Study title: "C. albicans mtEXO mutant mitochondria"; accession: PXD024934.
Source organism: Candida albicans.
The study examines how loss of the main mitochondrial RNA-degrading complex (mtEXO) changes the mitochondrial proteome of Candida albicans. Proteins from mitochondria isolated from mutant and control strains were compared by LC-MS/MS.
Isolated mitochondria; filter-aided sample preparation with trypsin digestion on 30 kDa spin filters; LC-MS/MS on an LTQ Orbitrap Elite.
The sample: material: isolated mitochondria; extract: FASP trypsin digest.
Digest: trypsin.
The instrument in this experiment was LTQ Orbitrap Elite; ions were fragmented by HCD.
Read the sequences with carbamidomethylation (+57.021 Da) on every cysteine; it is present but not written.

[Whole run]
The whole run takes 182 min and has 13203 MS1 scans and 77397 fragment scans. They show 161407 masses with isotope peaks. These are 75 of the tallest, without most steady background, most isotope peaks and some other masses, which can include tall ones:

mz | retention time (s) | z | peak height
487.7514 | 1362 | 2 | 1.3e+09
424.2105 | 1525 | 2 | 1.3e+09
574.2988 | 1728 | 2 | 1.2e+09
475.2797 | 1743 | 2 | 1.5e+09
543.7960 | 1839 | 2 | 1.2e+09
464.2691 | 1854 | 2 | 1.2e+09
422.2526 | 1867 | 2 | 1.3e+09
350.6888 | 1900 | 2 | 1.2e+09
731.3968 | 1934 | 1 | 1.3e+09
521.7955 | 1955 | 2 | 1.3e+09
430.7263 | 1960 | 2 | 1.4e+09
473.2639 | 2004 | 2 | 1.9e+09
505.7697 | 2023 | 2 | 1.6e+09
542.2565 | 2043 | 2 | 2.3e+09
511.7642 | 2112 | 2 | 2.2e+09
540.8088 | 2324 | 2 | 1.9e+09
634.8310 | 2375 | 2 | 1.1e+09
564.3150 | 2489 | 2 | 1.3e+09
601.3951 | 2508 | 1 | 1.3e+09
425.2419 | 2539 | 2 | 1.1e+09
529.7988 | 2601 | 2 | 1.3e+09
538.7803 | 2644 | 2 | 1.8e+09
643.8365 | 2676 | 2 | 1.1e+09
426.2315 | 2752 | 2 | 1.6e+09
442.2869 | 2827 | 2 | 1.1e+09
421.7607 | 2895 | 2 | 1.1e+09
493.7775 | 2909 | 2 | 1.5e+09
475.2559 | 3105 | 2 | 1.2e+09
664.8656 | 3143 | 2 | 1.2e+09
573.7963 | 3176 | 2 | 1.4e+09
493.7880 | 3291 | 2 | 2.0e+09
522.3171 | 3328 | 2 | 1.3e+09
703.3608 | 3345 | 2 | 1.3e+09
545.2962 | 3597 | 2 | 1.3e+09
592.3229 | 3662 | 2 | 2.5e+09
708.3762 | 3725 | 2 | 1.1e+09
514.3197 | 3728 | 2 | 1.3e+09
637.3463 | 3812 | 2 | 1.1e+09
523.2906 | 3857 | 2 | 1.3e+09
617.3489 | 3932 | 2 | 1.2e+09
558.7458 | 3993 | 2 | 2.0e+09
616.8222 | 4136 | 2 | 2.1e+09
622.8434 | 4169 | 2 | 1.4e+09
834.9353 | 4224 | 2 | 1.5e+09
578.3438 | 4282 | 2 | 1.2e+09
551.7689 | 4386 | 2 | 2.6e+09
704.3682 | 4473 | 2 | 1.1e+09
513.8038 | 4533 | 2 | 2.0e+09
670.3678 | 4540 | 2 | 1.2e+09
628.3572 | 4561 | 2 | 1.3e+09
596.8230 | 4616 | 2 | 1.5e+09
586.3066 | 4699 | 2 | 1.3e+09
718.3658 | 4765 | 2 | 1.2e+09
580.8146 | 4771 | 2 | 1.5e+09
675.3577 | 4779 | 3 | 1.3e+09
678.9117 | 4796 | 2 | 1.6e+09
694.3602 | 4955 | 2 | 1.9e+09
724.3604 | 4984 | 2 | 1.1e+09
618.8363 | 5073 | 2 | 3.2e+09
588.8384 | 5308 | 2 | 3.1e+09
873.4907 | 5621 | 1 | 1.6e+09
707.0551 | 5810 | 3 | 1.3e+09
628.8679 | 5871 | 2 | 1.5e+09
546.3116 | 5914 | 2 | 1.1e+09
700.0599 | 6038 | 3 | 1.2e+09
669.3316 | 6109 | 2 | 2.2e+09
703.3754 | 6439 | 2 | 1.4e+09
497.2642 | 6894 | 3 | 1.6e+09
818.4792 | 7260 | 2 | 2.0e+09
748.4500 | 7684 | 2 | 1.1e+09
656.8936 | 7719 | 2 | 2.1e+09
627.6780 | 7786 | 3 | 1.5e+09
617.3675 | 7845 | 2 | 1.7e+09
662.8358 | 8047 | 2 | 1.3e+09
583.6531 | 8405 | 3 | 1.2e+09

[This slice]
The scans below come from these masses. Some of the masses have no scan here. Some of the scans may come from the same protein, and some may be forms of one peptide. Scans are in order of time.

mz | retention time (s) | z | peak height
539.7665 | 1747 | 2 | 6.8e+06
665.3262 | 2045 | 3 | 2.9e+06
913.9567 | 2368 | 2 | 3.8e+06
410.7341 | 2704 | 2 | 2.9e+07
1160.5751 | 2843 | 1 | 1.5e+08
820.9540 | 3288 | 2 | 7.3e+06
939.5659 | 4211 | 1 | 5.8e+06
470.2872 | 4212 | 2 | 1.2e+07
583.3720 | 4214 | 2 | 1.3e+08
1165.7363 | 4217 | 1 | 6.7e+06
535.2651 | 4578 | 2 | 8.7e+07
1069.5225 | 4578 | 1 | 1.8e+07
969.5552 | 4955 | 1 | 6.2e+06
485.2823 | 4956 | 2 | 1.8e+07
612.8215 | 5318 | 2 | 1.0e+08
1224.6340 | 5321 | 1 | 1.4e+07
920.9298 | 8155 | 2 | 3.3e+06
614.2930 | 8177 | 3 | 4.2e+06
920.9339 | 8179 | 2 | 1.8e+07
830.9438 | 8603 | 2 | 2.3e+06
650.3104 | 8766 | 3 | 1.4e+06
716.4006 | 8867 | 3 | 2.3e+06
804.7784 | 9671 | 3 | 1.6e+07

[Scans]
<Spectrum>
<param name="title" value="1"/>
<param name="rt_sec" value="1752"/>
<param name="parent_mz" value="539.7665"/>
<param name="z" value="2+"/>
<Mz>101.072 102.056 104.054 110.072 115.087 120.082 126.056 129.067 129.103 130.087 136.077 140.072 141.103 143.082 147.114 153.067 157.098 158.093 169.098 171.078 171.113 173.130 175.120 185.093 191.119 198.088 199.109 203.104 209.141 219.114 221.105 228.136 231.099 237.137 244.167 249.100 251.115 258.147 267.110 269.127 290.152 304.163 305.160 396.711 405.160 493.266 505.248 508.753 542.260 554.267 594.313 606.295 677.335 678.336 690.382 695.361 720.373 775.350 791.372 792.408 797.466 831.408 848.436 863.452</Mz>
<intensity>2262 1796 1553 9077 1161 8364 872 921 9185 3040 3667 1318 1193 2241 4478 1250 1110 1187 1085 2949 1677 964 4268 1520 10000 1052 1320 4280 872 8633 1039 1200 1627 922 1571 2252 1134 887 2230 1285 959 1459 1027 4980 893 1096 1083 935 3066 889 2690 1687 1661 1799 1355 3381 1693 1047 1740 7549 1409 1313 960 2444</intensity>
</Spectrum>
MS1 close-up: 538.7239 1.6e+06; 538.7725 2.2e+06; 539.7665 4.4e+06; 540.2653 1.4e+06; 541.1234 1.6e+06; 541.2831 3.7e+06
Call: TEQGSLNAMK
Certainty: probable
Not ruled out: nothing close
Protein: Nuclear cap-binding protein subunit 2 (CAALFM_C104790WA, Q59VH0)
Peak labels:
- y1-18, 129.103
- y1, 147.114
- a2, 203.104
- y1-17, 130.087
- imm(Q), 101.072
- imm(E), 102.056
- y7, 720.373
- b2, 231.099
- imm(M), 104.054
- y8-17, 831.408
- y8, 848.436

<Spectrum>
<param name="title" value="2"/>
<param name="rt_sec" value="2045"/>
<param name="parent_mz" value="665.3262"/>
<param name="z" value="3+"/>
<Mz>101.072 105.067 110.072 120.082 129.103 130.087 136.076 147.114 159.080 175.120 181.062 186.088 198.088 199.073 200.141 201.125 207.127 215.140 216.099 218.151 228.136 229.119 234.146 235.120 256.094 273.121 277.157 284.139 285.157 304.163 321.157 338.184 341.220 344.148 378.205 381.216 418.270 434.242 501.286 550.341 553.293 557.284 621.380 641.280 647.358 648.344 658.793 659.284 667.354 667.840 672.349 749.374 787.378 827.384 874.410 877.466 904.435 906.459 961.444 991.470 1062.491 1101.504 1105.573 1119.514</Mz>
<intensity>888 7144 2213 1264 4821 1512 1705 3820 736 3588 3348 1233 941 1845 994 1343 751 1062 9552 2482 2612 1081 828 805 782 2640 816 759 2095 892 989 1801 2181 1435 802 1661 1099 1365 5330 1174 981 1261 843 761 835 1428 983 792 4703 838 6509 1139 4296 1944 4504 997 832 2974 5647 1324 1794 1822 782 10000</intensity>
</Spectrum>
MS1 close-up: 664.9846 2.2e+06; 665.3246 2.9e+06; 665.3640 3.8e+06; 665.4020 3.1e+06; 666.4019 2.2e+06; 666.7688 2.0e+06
Call: ANLHGYGNPYPHPSQGQR selected as M+1
Certainty: favoured
Not ruled out: nothing close
Protein: non-specific serine/threonine protein kinase (FOB64_001027, A0A8H6C344), if the peptide is right
Peak labels:
- y6, 672.349
- y1, 175.120
- y8, 906.459
- imm(H), 110.072
- b8, 827.384
- imm(Y), 136.076
- y5-18, 557.284
- b2, 186.088
- imm(Q), 101.072
- y16^2, 904.435

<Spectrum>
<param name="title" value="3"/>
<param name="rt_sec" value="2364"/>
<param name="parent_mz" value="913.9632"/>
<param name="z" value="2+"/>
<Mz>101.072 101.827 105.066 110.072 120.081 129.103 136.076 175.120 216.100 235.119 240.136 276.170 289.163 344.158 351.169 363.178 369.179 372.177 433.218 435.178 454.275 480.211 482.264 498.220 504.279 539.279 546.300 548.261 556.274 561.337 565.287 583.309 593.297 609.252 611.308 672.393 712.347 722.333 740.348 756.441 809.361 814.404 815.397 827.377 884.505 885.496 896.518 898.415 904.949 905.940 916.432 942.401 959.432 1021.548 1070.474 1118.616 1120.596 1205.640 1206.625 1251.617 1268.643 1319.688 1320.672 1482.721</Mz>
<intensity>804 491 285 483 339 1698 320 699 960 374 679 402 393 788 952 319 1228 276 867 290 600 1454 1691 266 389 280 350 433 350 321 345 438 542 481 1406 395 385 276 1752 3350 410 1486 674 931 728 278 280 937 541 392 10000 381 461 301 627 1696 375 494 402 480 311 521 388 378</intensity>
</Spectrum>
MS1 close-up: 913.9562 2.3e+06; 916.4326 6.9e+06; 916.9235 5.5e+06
Call: SQQYNSPHQPLLGNSR selected as M+1
Certainty: probable
Not ruled out: nothing close
Protein: non-specific serine/threonine protein kinase (FOB64_001027, A0A8H6C344)
Peak labels:
- y7, 756.441
- y10, 1118.616
- b2, 216.100
- y4, 433.218
- imm(Q), 101.072
- b3, 344.158
- y8, 884.505
- y1, 175.120
- b9, 1070.474
- p-17^2, 904.949
- y12, 1319.688
- y11, 1205.640
- imm(H), 110.072
- b8, 942.401
- y5, 546.300
- imm(Y), 136.076
- int(PHQ), 363.178
- y9, 1021.548

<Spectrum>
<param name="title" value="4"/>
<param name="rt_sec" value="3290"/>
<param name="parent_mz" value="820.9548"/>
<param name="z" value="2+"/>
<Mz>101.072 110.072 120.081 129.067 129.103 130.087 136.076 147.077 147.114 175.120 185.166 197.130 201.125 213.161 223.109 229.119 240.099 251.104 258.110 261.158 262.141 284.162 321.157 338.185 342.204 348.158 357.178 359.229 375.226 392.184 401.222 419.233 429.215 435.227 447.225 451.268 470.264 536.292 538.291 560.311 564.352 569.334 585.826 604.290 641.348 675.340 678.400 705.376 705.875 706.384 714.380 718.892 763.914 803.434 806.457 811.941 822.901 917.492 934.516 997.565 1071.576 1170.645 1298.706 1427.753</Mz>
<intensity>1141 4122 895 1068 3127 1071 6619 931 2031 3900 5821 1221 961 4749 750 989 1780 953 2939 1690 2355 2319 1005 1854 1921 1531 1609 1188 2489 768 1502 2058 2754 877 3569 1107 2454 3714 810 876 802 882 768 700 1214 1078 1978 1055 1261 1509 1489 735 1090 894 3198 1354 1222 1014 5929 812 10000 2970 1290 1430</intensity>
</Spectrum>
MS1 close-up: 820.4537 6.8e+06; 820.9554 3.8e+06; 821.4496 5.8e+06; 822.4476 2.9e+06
Call: LVEQVHQQNLIYR selected as M+1
Certainty: secure
Not ruled out: nothing close
Protein: non-specific serine/threonine protein kinase (FOB64_001027, A0A8H6C344)
Peak labels:
- y8, 1071.576
- imm(Y), 136.076
- y7, 934.516
- a2, 185.166
- b2, 213.161
- imm(H), 110.072
- y1, 175.120
- y8^2, 536.292
- y6, 806.457
- y9, 1170.645
- int(EQ), 258.110
- b4, 470.264
- y5, 678.400
- b3, 342.204
- y2, 338.185
- int(EQ-18), 240.099
- int(VEQ), 357.178
- y11^2, 714.380
- y11, 1427.753
- p-17^2, 811.941
- y10, 1298.706
- y11-18^2+i, 705.875
- y10-17^2, 641.348
- imm(Q), 101.072
- y3, 451.268
- y12^2, 763.914
- y11-18^2, 705.376
- y7-17, 917.492
- y2-17, 321.157
- int(VE), 229.119
- int(VE-28), 201.125
- b5, 569.334
- y4, 564.352
- y9^2, 585.826

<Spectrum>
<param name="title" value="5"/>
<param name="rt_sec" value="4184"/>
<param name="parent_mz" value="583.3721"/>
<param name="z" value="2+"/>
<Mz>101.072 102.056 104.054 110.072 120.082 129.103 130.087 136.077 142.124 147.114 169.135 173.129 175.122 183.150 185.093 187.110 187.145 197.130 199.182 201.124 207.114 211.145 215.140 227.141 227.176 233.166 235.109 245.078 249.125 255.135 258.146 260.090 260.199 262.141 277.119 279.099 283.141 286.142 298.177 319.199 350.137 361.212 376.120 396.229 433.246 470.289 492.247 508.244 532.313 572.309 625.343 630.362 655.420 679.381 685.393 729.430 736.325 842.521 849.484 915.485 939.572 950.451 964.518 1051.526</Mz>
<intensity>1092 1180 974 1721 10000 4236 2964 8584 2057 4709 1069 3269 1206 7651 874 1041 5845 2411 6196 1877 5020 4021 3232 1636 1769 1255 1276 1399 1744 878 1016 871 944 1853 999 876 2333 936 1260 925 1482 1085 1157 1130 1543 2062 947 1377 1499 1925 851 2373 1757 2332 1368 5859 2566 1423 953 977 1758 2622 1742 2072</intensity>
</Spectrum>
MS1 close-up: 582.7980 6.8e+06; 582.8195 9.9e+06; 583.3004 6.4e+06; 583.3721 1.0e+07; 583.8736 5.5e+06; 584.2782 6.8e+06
Call: LLPIVAQQGVK
Certainty: secure
Not ruled out: nothing close
Protein: DUF1682 family protein (CAALFM_C207010WA, A0A1D8PHU4)
Peak labels:
- a2, 199.182
- y7, 729.430
- y1, 147.114
- y1-18, 129.103
- y1-17, 130.087
- y6, 630.362
- y9^2, 470.289
- b2, 227.176
- y9, 939.572
- y8, 842.521
- imm(Q), 101.072
Looks chimeric with: LSDGLFVNTAK (2+), giving b2 201.124, y3 319.199, y4 433.246, y5 532.313, y6 679.381, y8 849.484, y9 964.518

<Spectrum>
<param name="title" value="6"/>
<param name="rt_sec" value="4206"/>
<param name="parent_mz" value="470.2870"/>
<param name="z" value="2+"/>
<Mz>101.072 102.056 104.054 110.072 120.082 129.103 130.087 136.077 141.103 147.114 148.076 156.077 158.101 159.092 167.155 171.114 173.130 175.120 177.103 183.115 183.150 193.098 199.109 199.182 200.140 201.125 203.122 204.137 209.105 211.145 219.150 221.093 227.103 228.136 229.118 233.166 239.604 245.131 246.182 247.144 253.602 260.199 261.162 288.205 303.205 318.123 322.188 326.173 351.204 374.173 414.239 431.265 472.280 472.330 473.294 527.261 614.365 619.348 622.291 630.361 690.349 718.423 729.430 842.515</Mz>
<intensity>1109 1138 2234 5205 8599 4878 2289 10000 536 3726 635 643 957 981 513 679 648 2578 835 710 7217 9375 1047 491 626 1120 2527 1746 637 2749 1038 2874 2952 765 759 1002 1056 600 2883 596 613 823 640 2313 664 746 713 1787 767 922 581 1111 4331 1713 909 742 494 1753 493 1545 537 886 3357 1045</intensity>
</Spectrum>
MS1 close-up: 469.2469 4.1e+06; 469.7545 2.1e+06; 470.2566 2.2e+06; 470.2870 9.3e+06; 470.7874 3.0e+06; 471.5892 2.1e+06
Relative to scan 5, the neutral mass is about 226.17 Da lighter. The two peak together, so the shorter may have broken off the longer in the ion source. The peaks in common include that scan's y1, y6, y7 and y8.
Call: PIVAQQGVK
Certainty: secure
Not ruled out: nothing close
Protein: DUF1682 family protein (CAALFM_C207010WA, A0A1D8PHU4)
Peak labels:
- a2, 183.150
- y1-18, 129.103
- y1, 147.114
- y7, 729.430
- y2, 246.182
- b2, 211.145
- y1-17, 130.087
- y6, 630.361
- y4, 431.265
- imm(Q), 101.072
- y8, 842.515
- y3, 303.205
- y4-17, 414.239

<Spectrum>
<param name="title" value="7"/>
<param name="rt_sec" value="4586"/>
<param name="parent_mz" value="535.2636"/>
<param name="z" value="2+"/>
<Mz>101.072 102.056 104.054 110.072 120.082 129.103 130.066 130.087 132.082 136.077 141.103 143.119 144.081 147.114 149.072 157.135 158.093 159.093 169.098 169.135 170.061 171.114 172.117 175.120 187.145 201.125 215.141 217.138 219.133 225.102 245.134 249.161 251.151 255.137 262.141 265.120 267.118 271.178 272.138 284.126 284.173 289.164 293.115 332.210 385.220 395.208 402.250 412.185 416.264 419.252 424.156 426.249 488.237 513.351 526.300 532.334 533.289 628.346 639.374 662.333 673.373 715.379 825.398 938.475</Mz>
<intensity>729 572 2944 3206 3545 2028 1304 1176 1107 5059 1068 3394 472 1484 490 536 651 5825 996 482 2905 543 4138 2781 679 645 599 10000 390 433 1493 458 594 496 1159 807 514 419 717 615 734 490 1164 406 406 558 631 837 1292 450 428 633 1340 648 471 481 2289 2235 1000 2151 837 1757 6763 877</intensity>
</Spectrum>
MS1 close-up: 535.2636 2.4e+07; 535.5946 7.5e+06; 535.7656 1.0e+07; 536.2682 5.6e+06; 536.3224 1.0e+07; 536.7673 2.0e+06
Call: MIYEMLNR
Certainty: secure
Not ruled out: nothing close
Protein: DUF1682 family protein (CAALFM_C207010WA, A0A1D8PHU4)
Peak labels:
- a2, 217.138
- y6, 825.398
- imm(Y), 136.077
- imm(M), 104.054
- y1, 175.120
- y4, 533.289
- y5, 662.333
- b2, 245.134
- y7, 938.475
- y2-17, 272.138
- y1-17, 158.093
- y3, 402.250
- imm(E), 102.056
- y2, 289.164
- int(YEM), 424.156
- y3-17, 385.220

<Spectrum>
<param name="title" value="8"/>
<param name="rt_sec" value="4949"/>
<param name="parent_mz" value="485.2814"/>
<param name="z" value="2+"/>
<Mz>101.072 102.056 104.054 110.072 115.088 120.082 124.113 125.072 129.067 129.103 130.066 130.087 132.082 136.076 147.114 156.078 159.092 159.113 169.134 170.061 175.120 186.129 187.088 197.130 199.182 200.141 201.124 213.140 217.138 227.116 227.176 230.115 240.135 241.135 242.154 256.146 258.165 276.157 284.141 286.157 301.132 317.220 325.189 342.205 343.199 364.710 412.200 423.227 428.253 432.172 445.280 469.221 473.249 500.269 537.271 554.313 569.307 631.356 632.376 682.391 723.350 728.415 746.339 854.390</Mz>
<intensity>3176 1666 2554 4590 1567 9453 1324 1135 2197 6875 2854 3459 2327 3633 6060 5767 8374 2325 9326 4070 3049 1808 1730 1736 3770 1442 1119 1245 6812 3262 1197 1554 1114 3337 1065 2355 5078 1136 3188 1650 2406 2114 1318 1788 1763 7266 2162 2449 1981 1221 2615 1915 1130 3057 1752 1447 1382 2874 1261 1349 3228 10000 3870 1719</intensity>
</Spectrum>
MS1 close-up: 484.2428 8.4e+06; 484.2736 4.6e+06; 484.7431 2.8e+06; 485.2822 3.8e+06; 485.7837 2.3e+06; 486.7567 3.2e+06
Call: GALPWQGLK
Certainty: secure
Not ruled out: nothing close
Protein: non-specific serine/threonine protein kinase (FOB64_001027, A0A8H6C344)
Peak labels:
- y6, 728.415
- imm(W), 159.092
- y6^2, 364.710
- y1-18, 129.103
- y1, 147.114
- y1-17, 130.087
- a2, 101.072
- y5, 631.356
- y4, 445.280
- b2, 129.067
- int(PWQ), 412.200
- y3, 317.220
- y4-17, 428.253
- int(PWQG), 469.221
- b3, 242.154
Looks chimeric with: IMWNFEK (2+), giving y2 276.157, y3 423.227, y4 537.271, y5 723.350, y6 854.390

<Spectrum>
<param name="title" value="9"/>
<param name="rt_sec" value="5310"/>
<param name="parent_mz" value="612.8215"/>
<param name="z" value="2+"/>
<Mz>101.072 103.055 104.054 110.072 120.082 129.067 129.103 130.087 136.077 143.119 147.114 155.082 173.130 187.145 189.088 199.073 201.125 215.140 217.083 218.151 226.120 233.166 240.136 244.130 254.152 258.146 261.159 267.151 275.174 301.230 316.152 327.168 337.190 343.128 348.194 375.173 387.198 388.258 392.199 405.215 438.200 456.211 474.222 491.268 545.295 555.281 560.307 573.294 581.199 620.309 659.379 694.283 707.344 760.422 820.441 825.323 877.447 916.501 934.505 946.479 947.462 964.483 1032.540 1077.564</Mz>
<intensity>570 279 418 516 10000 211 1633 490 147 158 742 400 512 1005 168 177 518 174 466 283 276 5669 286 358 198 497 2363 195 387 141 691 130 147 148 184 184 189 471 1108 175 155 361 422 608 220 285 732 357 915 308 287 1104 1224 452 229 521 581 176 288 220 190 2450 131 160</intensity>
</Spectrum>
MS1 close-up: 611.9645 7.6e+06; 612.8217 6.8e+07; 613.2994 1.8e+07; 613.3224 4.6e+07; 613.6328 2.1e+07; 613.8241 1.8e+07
Call: FLSGISEVMNK
Certainty: secure
Not ruled out: nothing close
Protein: DUF1682 family protein (CAALFM_C207010WA, A0A1D8PHU4)
Peak labels:
- imm(F), 120.082
- a2, 233.166
- b9, 964.483
- b2, 261.159
- y1-18, 129.103
- y6, 707.344
- y3, 392.199
- y1, 147.114
- int(SEV), 316.152
- y4, 491.268
- y8, 877.447
- int(LS), 201.125
- int(LS-28), 173.130
- int(LSG), 258.146
- y1-17, 130.087
- int(SE), 217.083
- imm(M), 104.054
- y2-17, 244.130
- y5, 620.309
- int(LSG-18), 240.136
- b9-18, 946.479
- y9-17, 947.462
- b4-18, 387.198
- b3, 348.194
- y3-17, 375.173
- int(SE-18), 199.073
- b4, 405.215
- int(SE-28), 189.088
- y10, 1077.564

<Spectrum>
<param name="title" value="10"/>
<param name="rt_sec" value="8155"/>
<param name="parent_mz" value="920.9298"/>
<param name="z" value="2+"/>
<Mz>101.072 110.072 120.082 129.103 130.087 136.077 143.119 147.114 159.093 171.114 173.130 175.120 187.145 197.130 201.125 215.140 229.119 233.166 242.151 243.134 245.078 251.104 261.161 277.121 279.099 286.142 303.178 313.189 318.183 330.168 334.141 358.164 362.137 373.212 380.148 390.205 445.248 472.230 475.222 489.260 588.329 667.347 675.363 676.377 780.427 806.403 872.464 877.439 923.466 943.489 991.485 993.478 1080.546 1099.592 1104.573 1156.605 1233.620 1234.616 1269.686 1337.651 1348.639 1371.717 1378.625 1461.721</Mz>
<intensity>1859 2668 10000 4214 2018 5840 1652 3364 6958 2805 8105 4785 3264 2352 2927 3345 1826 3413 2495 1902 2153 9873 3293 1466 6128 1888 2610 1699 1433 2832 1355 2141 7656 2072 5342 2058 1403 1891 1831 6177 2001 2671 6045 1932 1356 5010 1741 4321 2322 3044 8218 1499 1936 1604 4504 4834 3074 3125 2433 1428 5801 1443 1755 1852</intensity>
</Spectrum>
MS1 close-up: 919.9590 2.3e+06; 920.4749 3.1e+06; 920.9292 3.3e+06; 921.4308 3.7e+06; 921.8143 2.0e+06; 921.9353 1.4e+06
Call: DYTLDELNAMSVWQR
Certainty: probable
Not ruled out: nothing close
Protein: DUF1682 family protein (CAALFM_C207010WA, A0A1D8PHU4)
Peak labels:
- a2, 251.104
- y8, 991.485
- b3-18, 362.137
- imm(W), 159.093
- y3, 489.260
- b2, 279.099
- y5, 675.363
- imm(Y), 136.077
- y11, 1348.639
- b3, 380.148
- y6, 806.403
- y1, 175.120
- y9, 1104.573
- y7, 877.439
- int(TL), 215.140
- int(TL-28), 187.145
- y10+i, 1234.616
- y10, 1233.620
- int(LD-28), 201.125
- int(TLD), 330.168
- y2, 303.178
- int(TL-18), 197.130
- int(DE), 245.078
- int(LDE), 358.164
- y4, 588.329
- int(EL), 243.134
- y3-17, 472.230
- imm(Q), 101.072
- y12, 1461.721
- b4-18, 475.222
- int(LD), 229.119

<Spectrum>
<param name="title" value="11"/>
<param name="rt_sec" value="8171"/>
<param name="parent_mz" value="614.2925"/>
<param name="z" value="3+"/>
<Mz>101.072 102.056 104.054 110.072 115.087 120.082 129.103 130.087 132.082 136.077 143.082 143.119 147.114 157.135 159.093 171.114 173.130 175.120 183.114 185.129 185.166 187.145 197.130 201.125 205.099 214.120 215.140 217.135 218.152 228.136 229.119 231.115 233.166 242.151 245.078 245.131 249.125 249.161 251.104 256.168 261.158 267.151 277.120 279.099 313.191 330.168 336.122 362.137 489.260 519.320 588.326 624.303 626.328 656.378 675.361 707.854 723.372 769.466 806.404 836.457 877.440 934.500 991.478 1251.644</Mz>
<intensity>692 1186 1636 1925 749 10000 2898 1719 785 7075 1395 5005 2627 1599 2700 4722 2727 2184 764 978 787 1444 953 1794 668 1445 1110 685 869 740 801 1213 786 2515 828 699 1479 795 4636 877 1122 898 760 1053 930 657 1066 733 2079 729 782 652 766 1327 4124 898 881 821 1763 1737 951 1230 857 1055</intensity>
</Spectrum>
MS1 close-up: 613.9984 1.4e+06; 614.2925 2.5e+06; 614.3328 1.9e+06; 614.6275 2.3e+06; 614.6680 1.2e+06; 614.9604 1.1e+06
Same neutral mass as scan 10, at another charge and at about the same time. Recurring here: that scan's b2, y1, y3, y4, y5, y6, y7 and y8.
Call: DYTLDELNAMSVWQR
Certainty: secure
Not ruled out: nothing close
Protein: DUF1682 family protein (CAALFM_C207010WA, A0A1D8PHU4)
Peak labels:
- imm(Y), 136.077
- a2, 251.104
- y5, 675.361
- imm(W), 159.093
- y1, 175.120
- y3, 489.260
- y6, 806.404
- imm(M), 104.054
- imm(E), 102.056
- b2, 279.099
- y7, 877.440
- y8, 991.478
- y4, 588.326
- b3-18, 362.137
- y3^2, 245.131
- imm(Q), 101.072
- int(TLD), 330.168
Looks chimeric with: VAAAIYGDFYLHSTIAK (3+), giving y1 147.114, b2 171.114, y2 218.152, b3 242.151, b4 313.191, y5 519.320, y6 656.378, y7 769.466, y11 1251.644

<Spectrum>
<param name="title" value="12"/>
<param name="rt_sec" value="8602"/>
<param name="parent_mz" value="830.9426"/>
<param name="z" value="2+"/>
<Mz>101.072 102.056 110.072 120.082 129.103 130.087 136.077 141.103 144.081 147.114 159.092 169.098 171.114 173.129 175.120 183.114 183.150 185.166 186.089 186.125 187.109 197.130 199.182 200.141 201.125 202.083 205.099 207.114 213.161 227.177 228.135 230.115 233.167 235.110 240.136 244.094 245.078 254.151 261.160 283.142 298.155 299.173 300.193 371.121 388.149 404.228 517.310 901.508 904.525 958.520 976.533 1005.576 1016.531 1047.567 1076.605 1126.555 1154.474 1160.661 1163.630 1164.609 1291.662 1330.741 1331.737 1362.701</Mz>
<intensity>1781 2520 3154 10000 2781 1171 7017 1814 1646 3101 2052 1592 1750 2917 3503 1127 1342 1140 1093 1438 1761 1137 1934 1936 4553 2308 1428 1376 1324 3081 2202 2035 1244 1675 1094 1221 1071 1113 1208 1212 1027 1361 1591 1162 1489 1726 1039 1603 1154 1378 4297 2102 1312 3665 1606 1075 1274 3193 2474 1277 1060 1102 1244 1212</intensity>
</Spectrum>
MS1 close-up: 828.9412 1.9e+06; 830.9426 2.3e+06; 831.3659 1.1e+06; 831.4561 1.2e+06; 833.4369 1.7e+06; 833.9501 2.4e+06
Call: NSEGIIAPYIEIWR
Certainty: secure
Not ruled out: nothing close
Protein: Protein HRI1 (CAALFM_C307120WA, Q5ADQ3)
Peak labels:
- imm(Y), 136.077
- y7, 976.533
- y8, 1047.567
- y1, 175.120
- y9, 1160.661
- imm(E), 102.056
- b2, 202.083
- imm(W), 159.092
- b4, 388.149
- y7-18, 958.520
- b4-17, 371.121

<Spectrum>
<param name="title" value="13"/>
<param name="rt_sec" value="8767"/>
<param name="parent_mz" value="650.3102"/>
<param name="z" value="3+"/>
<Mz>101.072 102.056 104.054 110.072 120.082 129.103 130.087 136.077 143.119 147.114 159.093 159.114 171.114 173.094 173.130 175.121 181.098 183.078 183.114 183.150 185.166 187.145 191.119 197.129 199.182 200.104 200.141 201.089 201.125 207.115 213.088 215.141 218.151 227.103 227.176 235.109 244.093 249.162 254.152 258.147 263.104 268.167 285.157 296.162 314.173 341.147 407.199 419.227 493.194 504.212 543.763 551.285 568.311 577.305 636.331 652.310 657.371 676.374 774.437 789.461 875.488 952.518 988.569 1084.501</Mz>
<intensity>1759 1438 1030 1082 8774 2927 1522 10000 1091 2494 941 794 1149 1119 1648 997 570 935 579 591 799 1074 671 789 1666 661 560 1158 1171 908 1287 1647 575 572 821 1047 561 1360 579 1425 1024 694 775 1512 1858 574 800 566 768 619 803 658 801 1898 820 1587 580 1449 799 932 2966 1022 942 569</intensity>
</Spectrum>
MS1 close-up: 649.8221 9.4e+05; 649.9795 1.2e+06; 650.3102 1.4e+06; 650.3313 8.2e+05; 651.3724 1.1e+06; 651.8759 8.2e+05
Call: FDETPDYQYLVGLMEK selected as M+1
Certainty: secure
Not ruled out: nothing close
Protein: non-specific serine/threonine protein kinase (FOB64_001027, A0A8H6C344)
Peak labels:
- imm(Y), 136.077
- imm(F), 120.082
- y1-18, 129.103
- y1, 147.114
- y5, 577.305
- imm(Q), 101.072
- y1-17, 130.087
- y6, 676.374
- imm(E), 102.056
- y2-18, 258.147
- a2, 235.109
- imm(M), 104.054
- b2, 263.104
- y8, 952.518
- y7, 789.461
- y3, 407.199
- b4, 493.194
- int(PDYQ), 504.212

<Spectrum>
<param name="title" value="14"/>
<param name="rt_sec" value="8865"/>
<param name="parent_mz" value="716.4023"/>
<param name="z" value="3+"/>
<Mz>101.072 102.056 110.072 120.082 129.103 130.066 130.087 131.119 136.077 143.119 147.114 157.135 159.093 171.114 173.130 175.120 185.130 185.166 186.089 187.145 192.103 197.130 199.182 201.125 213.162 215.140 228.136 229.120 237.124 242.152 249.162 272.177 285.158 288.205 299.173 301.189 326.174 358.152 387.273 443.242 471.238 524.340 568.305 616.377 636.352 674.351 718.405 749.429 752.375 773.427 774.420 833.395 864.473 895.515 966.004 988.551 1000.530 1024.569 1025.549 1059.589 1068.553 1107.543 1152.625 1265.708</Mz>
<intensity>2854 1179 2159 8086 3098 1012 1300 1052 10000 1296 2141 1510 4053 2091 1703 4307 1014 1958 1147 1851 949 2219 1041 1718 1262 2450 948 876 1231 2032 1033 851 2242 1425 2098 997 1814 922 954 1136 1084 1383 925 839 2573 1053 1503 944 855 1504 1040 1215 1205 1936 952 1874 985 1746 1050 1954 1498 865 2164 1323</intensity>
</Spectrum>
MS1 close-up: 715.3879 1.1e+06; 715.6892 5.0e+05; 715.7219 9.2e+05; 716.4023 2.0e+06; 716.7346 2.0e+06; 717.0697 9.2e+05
Call: IGNWIQGIIQEGNSIHVIR
Certainty: secure
Not ruled out: nothing close
Protein: Protein HRI1 (CAALFM_C307120WA, Q5ADQ3)
Peak labels:
- y1, 175.120
- imm(W), 159.093
- imm(Q), 101.072
- b3, 285.158
- y10, 1152.625
- imm(H), 110.072
- int(IQG), 299.173
- b2, 171.114
- y8, 895.515
- y9, 1024.569
- y14-18^2, 773.427
- y13^2, 718.405
- y2, 288.205
- y4, 524.340
- y11, 1265.708
- a2, 143.119
- b8-18, 864.473
- imm(E), 102.056
- a4, 443.242
- b4, 471.238
- y3, 387.273
- y10-17^2, 568.305
- int(GNW), 358.152
- b7-17, 752.375

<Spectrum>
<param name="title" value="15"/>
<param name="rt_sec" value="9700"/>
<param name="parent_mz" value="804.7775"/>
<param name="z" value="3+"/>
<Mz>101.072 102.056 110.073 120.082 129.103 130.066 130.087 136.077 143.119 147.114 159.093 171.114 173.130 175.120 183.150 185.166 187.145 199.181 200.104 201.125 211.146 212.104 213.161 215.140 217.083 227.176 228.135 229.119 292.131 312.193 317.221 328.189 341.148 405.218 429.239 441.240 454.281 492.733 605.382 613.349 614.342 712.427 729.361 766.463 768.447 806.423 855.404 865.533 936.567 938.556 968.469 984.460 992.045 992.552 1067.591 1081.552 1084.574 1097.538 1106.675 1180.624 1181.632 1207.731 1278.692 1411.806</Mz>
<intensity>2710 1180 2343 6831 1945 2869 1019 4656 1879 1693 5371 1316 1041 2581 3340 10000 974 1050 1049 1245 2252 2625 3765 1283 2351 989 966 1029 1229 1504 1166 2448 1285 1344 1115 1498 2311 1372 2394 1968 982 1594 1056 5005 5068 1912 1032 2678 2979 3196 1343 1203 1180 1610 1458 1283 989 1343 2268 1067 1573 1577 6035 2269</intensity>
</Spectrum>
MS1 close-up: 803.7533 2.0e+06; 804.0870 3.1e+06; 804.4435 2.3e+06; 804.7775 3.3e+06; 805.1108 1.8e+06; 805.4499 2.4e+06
Call: no confident match

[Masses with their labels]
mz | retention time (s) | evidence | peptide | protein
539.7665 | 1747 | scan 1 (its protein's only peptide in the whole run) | TEQGSLNAMK | Nuclear cap-binding protein subunit 2 (Q59VH0) (rests on one peptide)
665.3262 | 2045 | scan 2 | ANLHGYGNPYPHPSQGQR selected as M+1 (uncertain) | non-specific serine/threonine protein kinase (A0A8H6C344), if the peptide is right
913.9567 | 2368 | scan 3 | SQQYNSPHQPLLGNSR selected as M+1 | non-specific serine/threonine protein kinase (A0A8H6C344)
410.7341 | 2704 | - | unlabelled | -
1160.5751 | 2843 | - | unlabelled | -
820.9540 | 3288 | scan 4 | LVEQVHQQNLIYR selected as M+1 | non-specific serine/threonine protein kinase (A0A8H6C344)
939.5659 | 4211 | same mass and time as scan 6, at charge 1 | PIVAQQGVK | DUF1682 family protein (A0A1D8PHU4)
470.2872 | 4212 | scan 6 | PIVAQQGVK | DUF1682 family protein (A0A1D8PHU4)
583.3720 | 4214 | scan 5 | LLPIVAQQGVK | DUF1682 family protein (A0A1D8PHU4)
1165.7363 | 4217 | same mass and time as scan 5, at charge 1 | LLPIVAQQGVK | DUF1682 family protein (A0A1D8PHU4)
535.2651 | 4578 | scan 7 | MIYEMLNR | DUF1682 family protein (A0A1D8PHU4)
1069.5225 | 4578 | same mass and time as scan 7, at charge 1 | MIYEMLNR | DUF1682 family protein (A0A1D8PHU4)
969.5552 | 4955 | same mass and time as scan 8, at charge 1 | GALPWQGLK | non-specific serine/threonine protein kinase (A0A8H6C344)
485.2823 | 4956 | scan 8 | GALPWQGLK | non-specific serine/threonine protein kinase (A0A8H6C344)
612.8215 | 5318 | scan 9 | FLSGISEVMNK | DUF1682 family protein (A0A1D8PHU4)
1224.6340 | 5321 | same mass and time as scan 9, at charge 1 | FLSGISEVMNK | DUF1682 family protein (A0A1D8PHU4)
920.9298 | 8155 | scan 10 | DYTLDELNAMSVWQR | DUF1682 family protein (A0A1D8PHU4)
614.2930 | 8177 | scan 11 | DYTLDELNAMSVWQR | DUF1682 family protein (A0A1D8PHU4)
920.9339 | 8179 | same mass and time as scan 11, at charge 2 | DYTLDELNAMSVWQR | DUF1682 family protein (A0A1D8PHU4)
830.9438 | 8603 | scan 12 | NSEGIIAPYIEIWR | Protein HRI1 (Q5ADQ3)
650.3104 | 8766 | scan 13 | FDETPDYQYLVGLMEK selected as M+1 | non-specific serine/threonine protein kinase (A0A8H6C344)
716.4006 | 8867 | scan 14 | IGNWIQGIIQEGNSIHVIR | Protein HRI1 (Q5ADQ3)
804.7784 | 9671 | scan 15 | unlabelled | -

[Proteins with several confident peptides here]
- Scans 3, 4, 8 and 13: 4 peptides of non-specific serine/threonine protein kinase (FOB64_001027, A0A8H6C344). These scans cover residues 130-142, 226-234, 277-292 and 360-375 of its 462 residues. Scan 2 may belong here too.
- Scans 5, 6, 7, 9, 10 and 11: 5 peptides of DUF1682 family protein (CAALFM_C207010WA, A0A1D8PHU4). These scans cover residues 1-34 and 71-81 of its 367 residues.
- Scans 12 and 14: 2 peptides of Protein HRI1 (CAALFM_C307120WA, Q5ADQ3). These scans cover residues 121-134 and 179-197 of its 245 residues.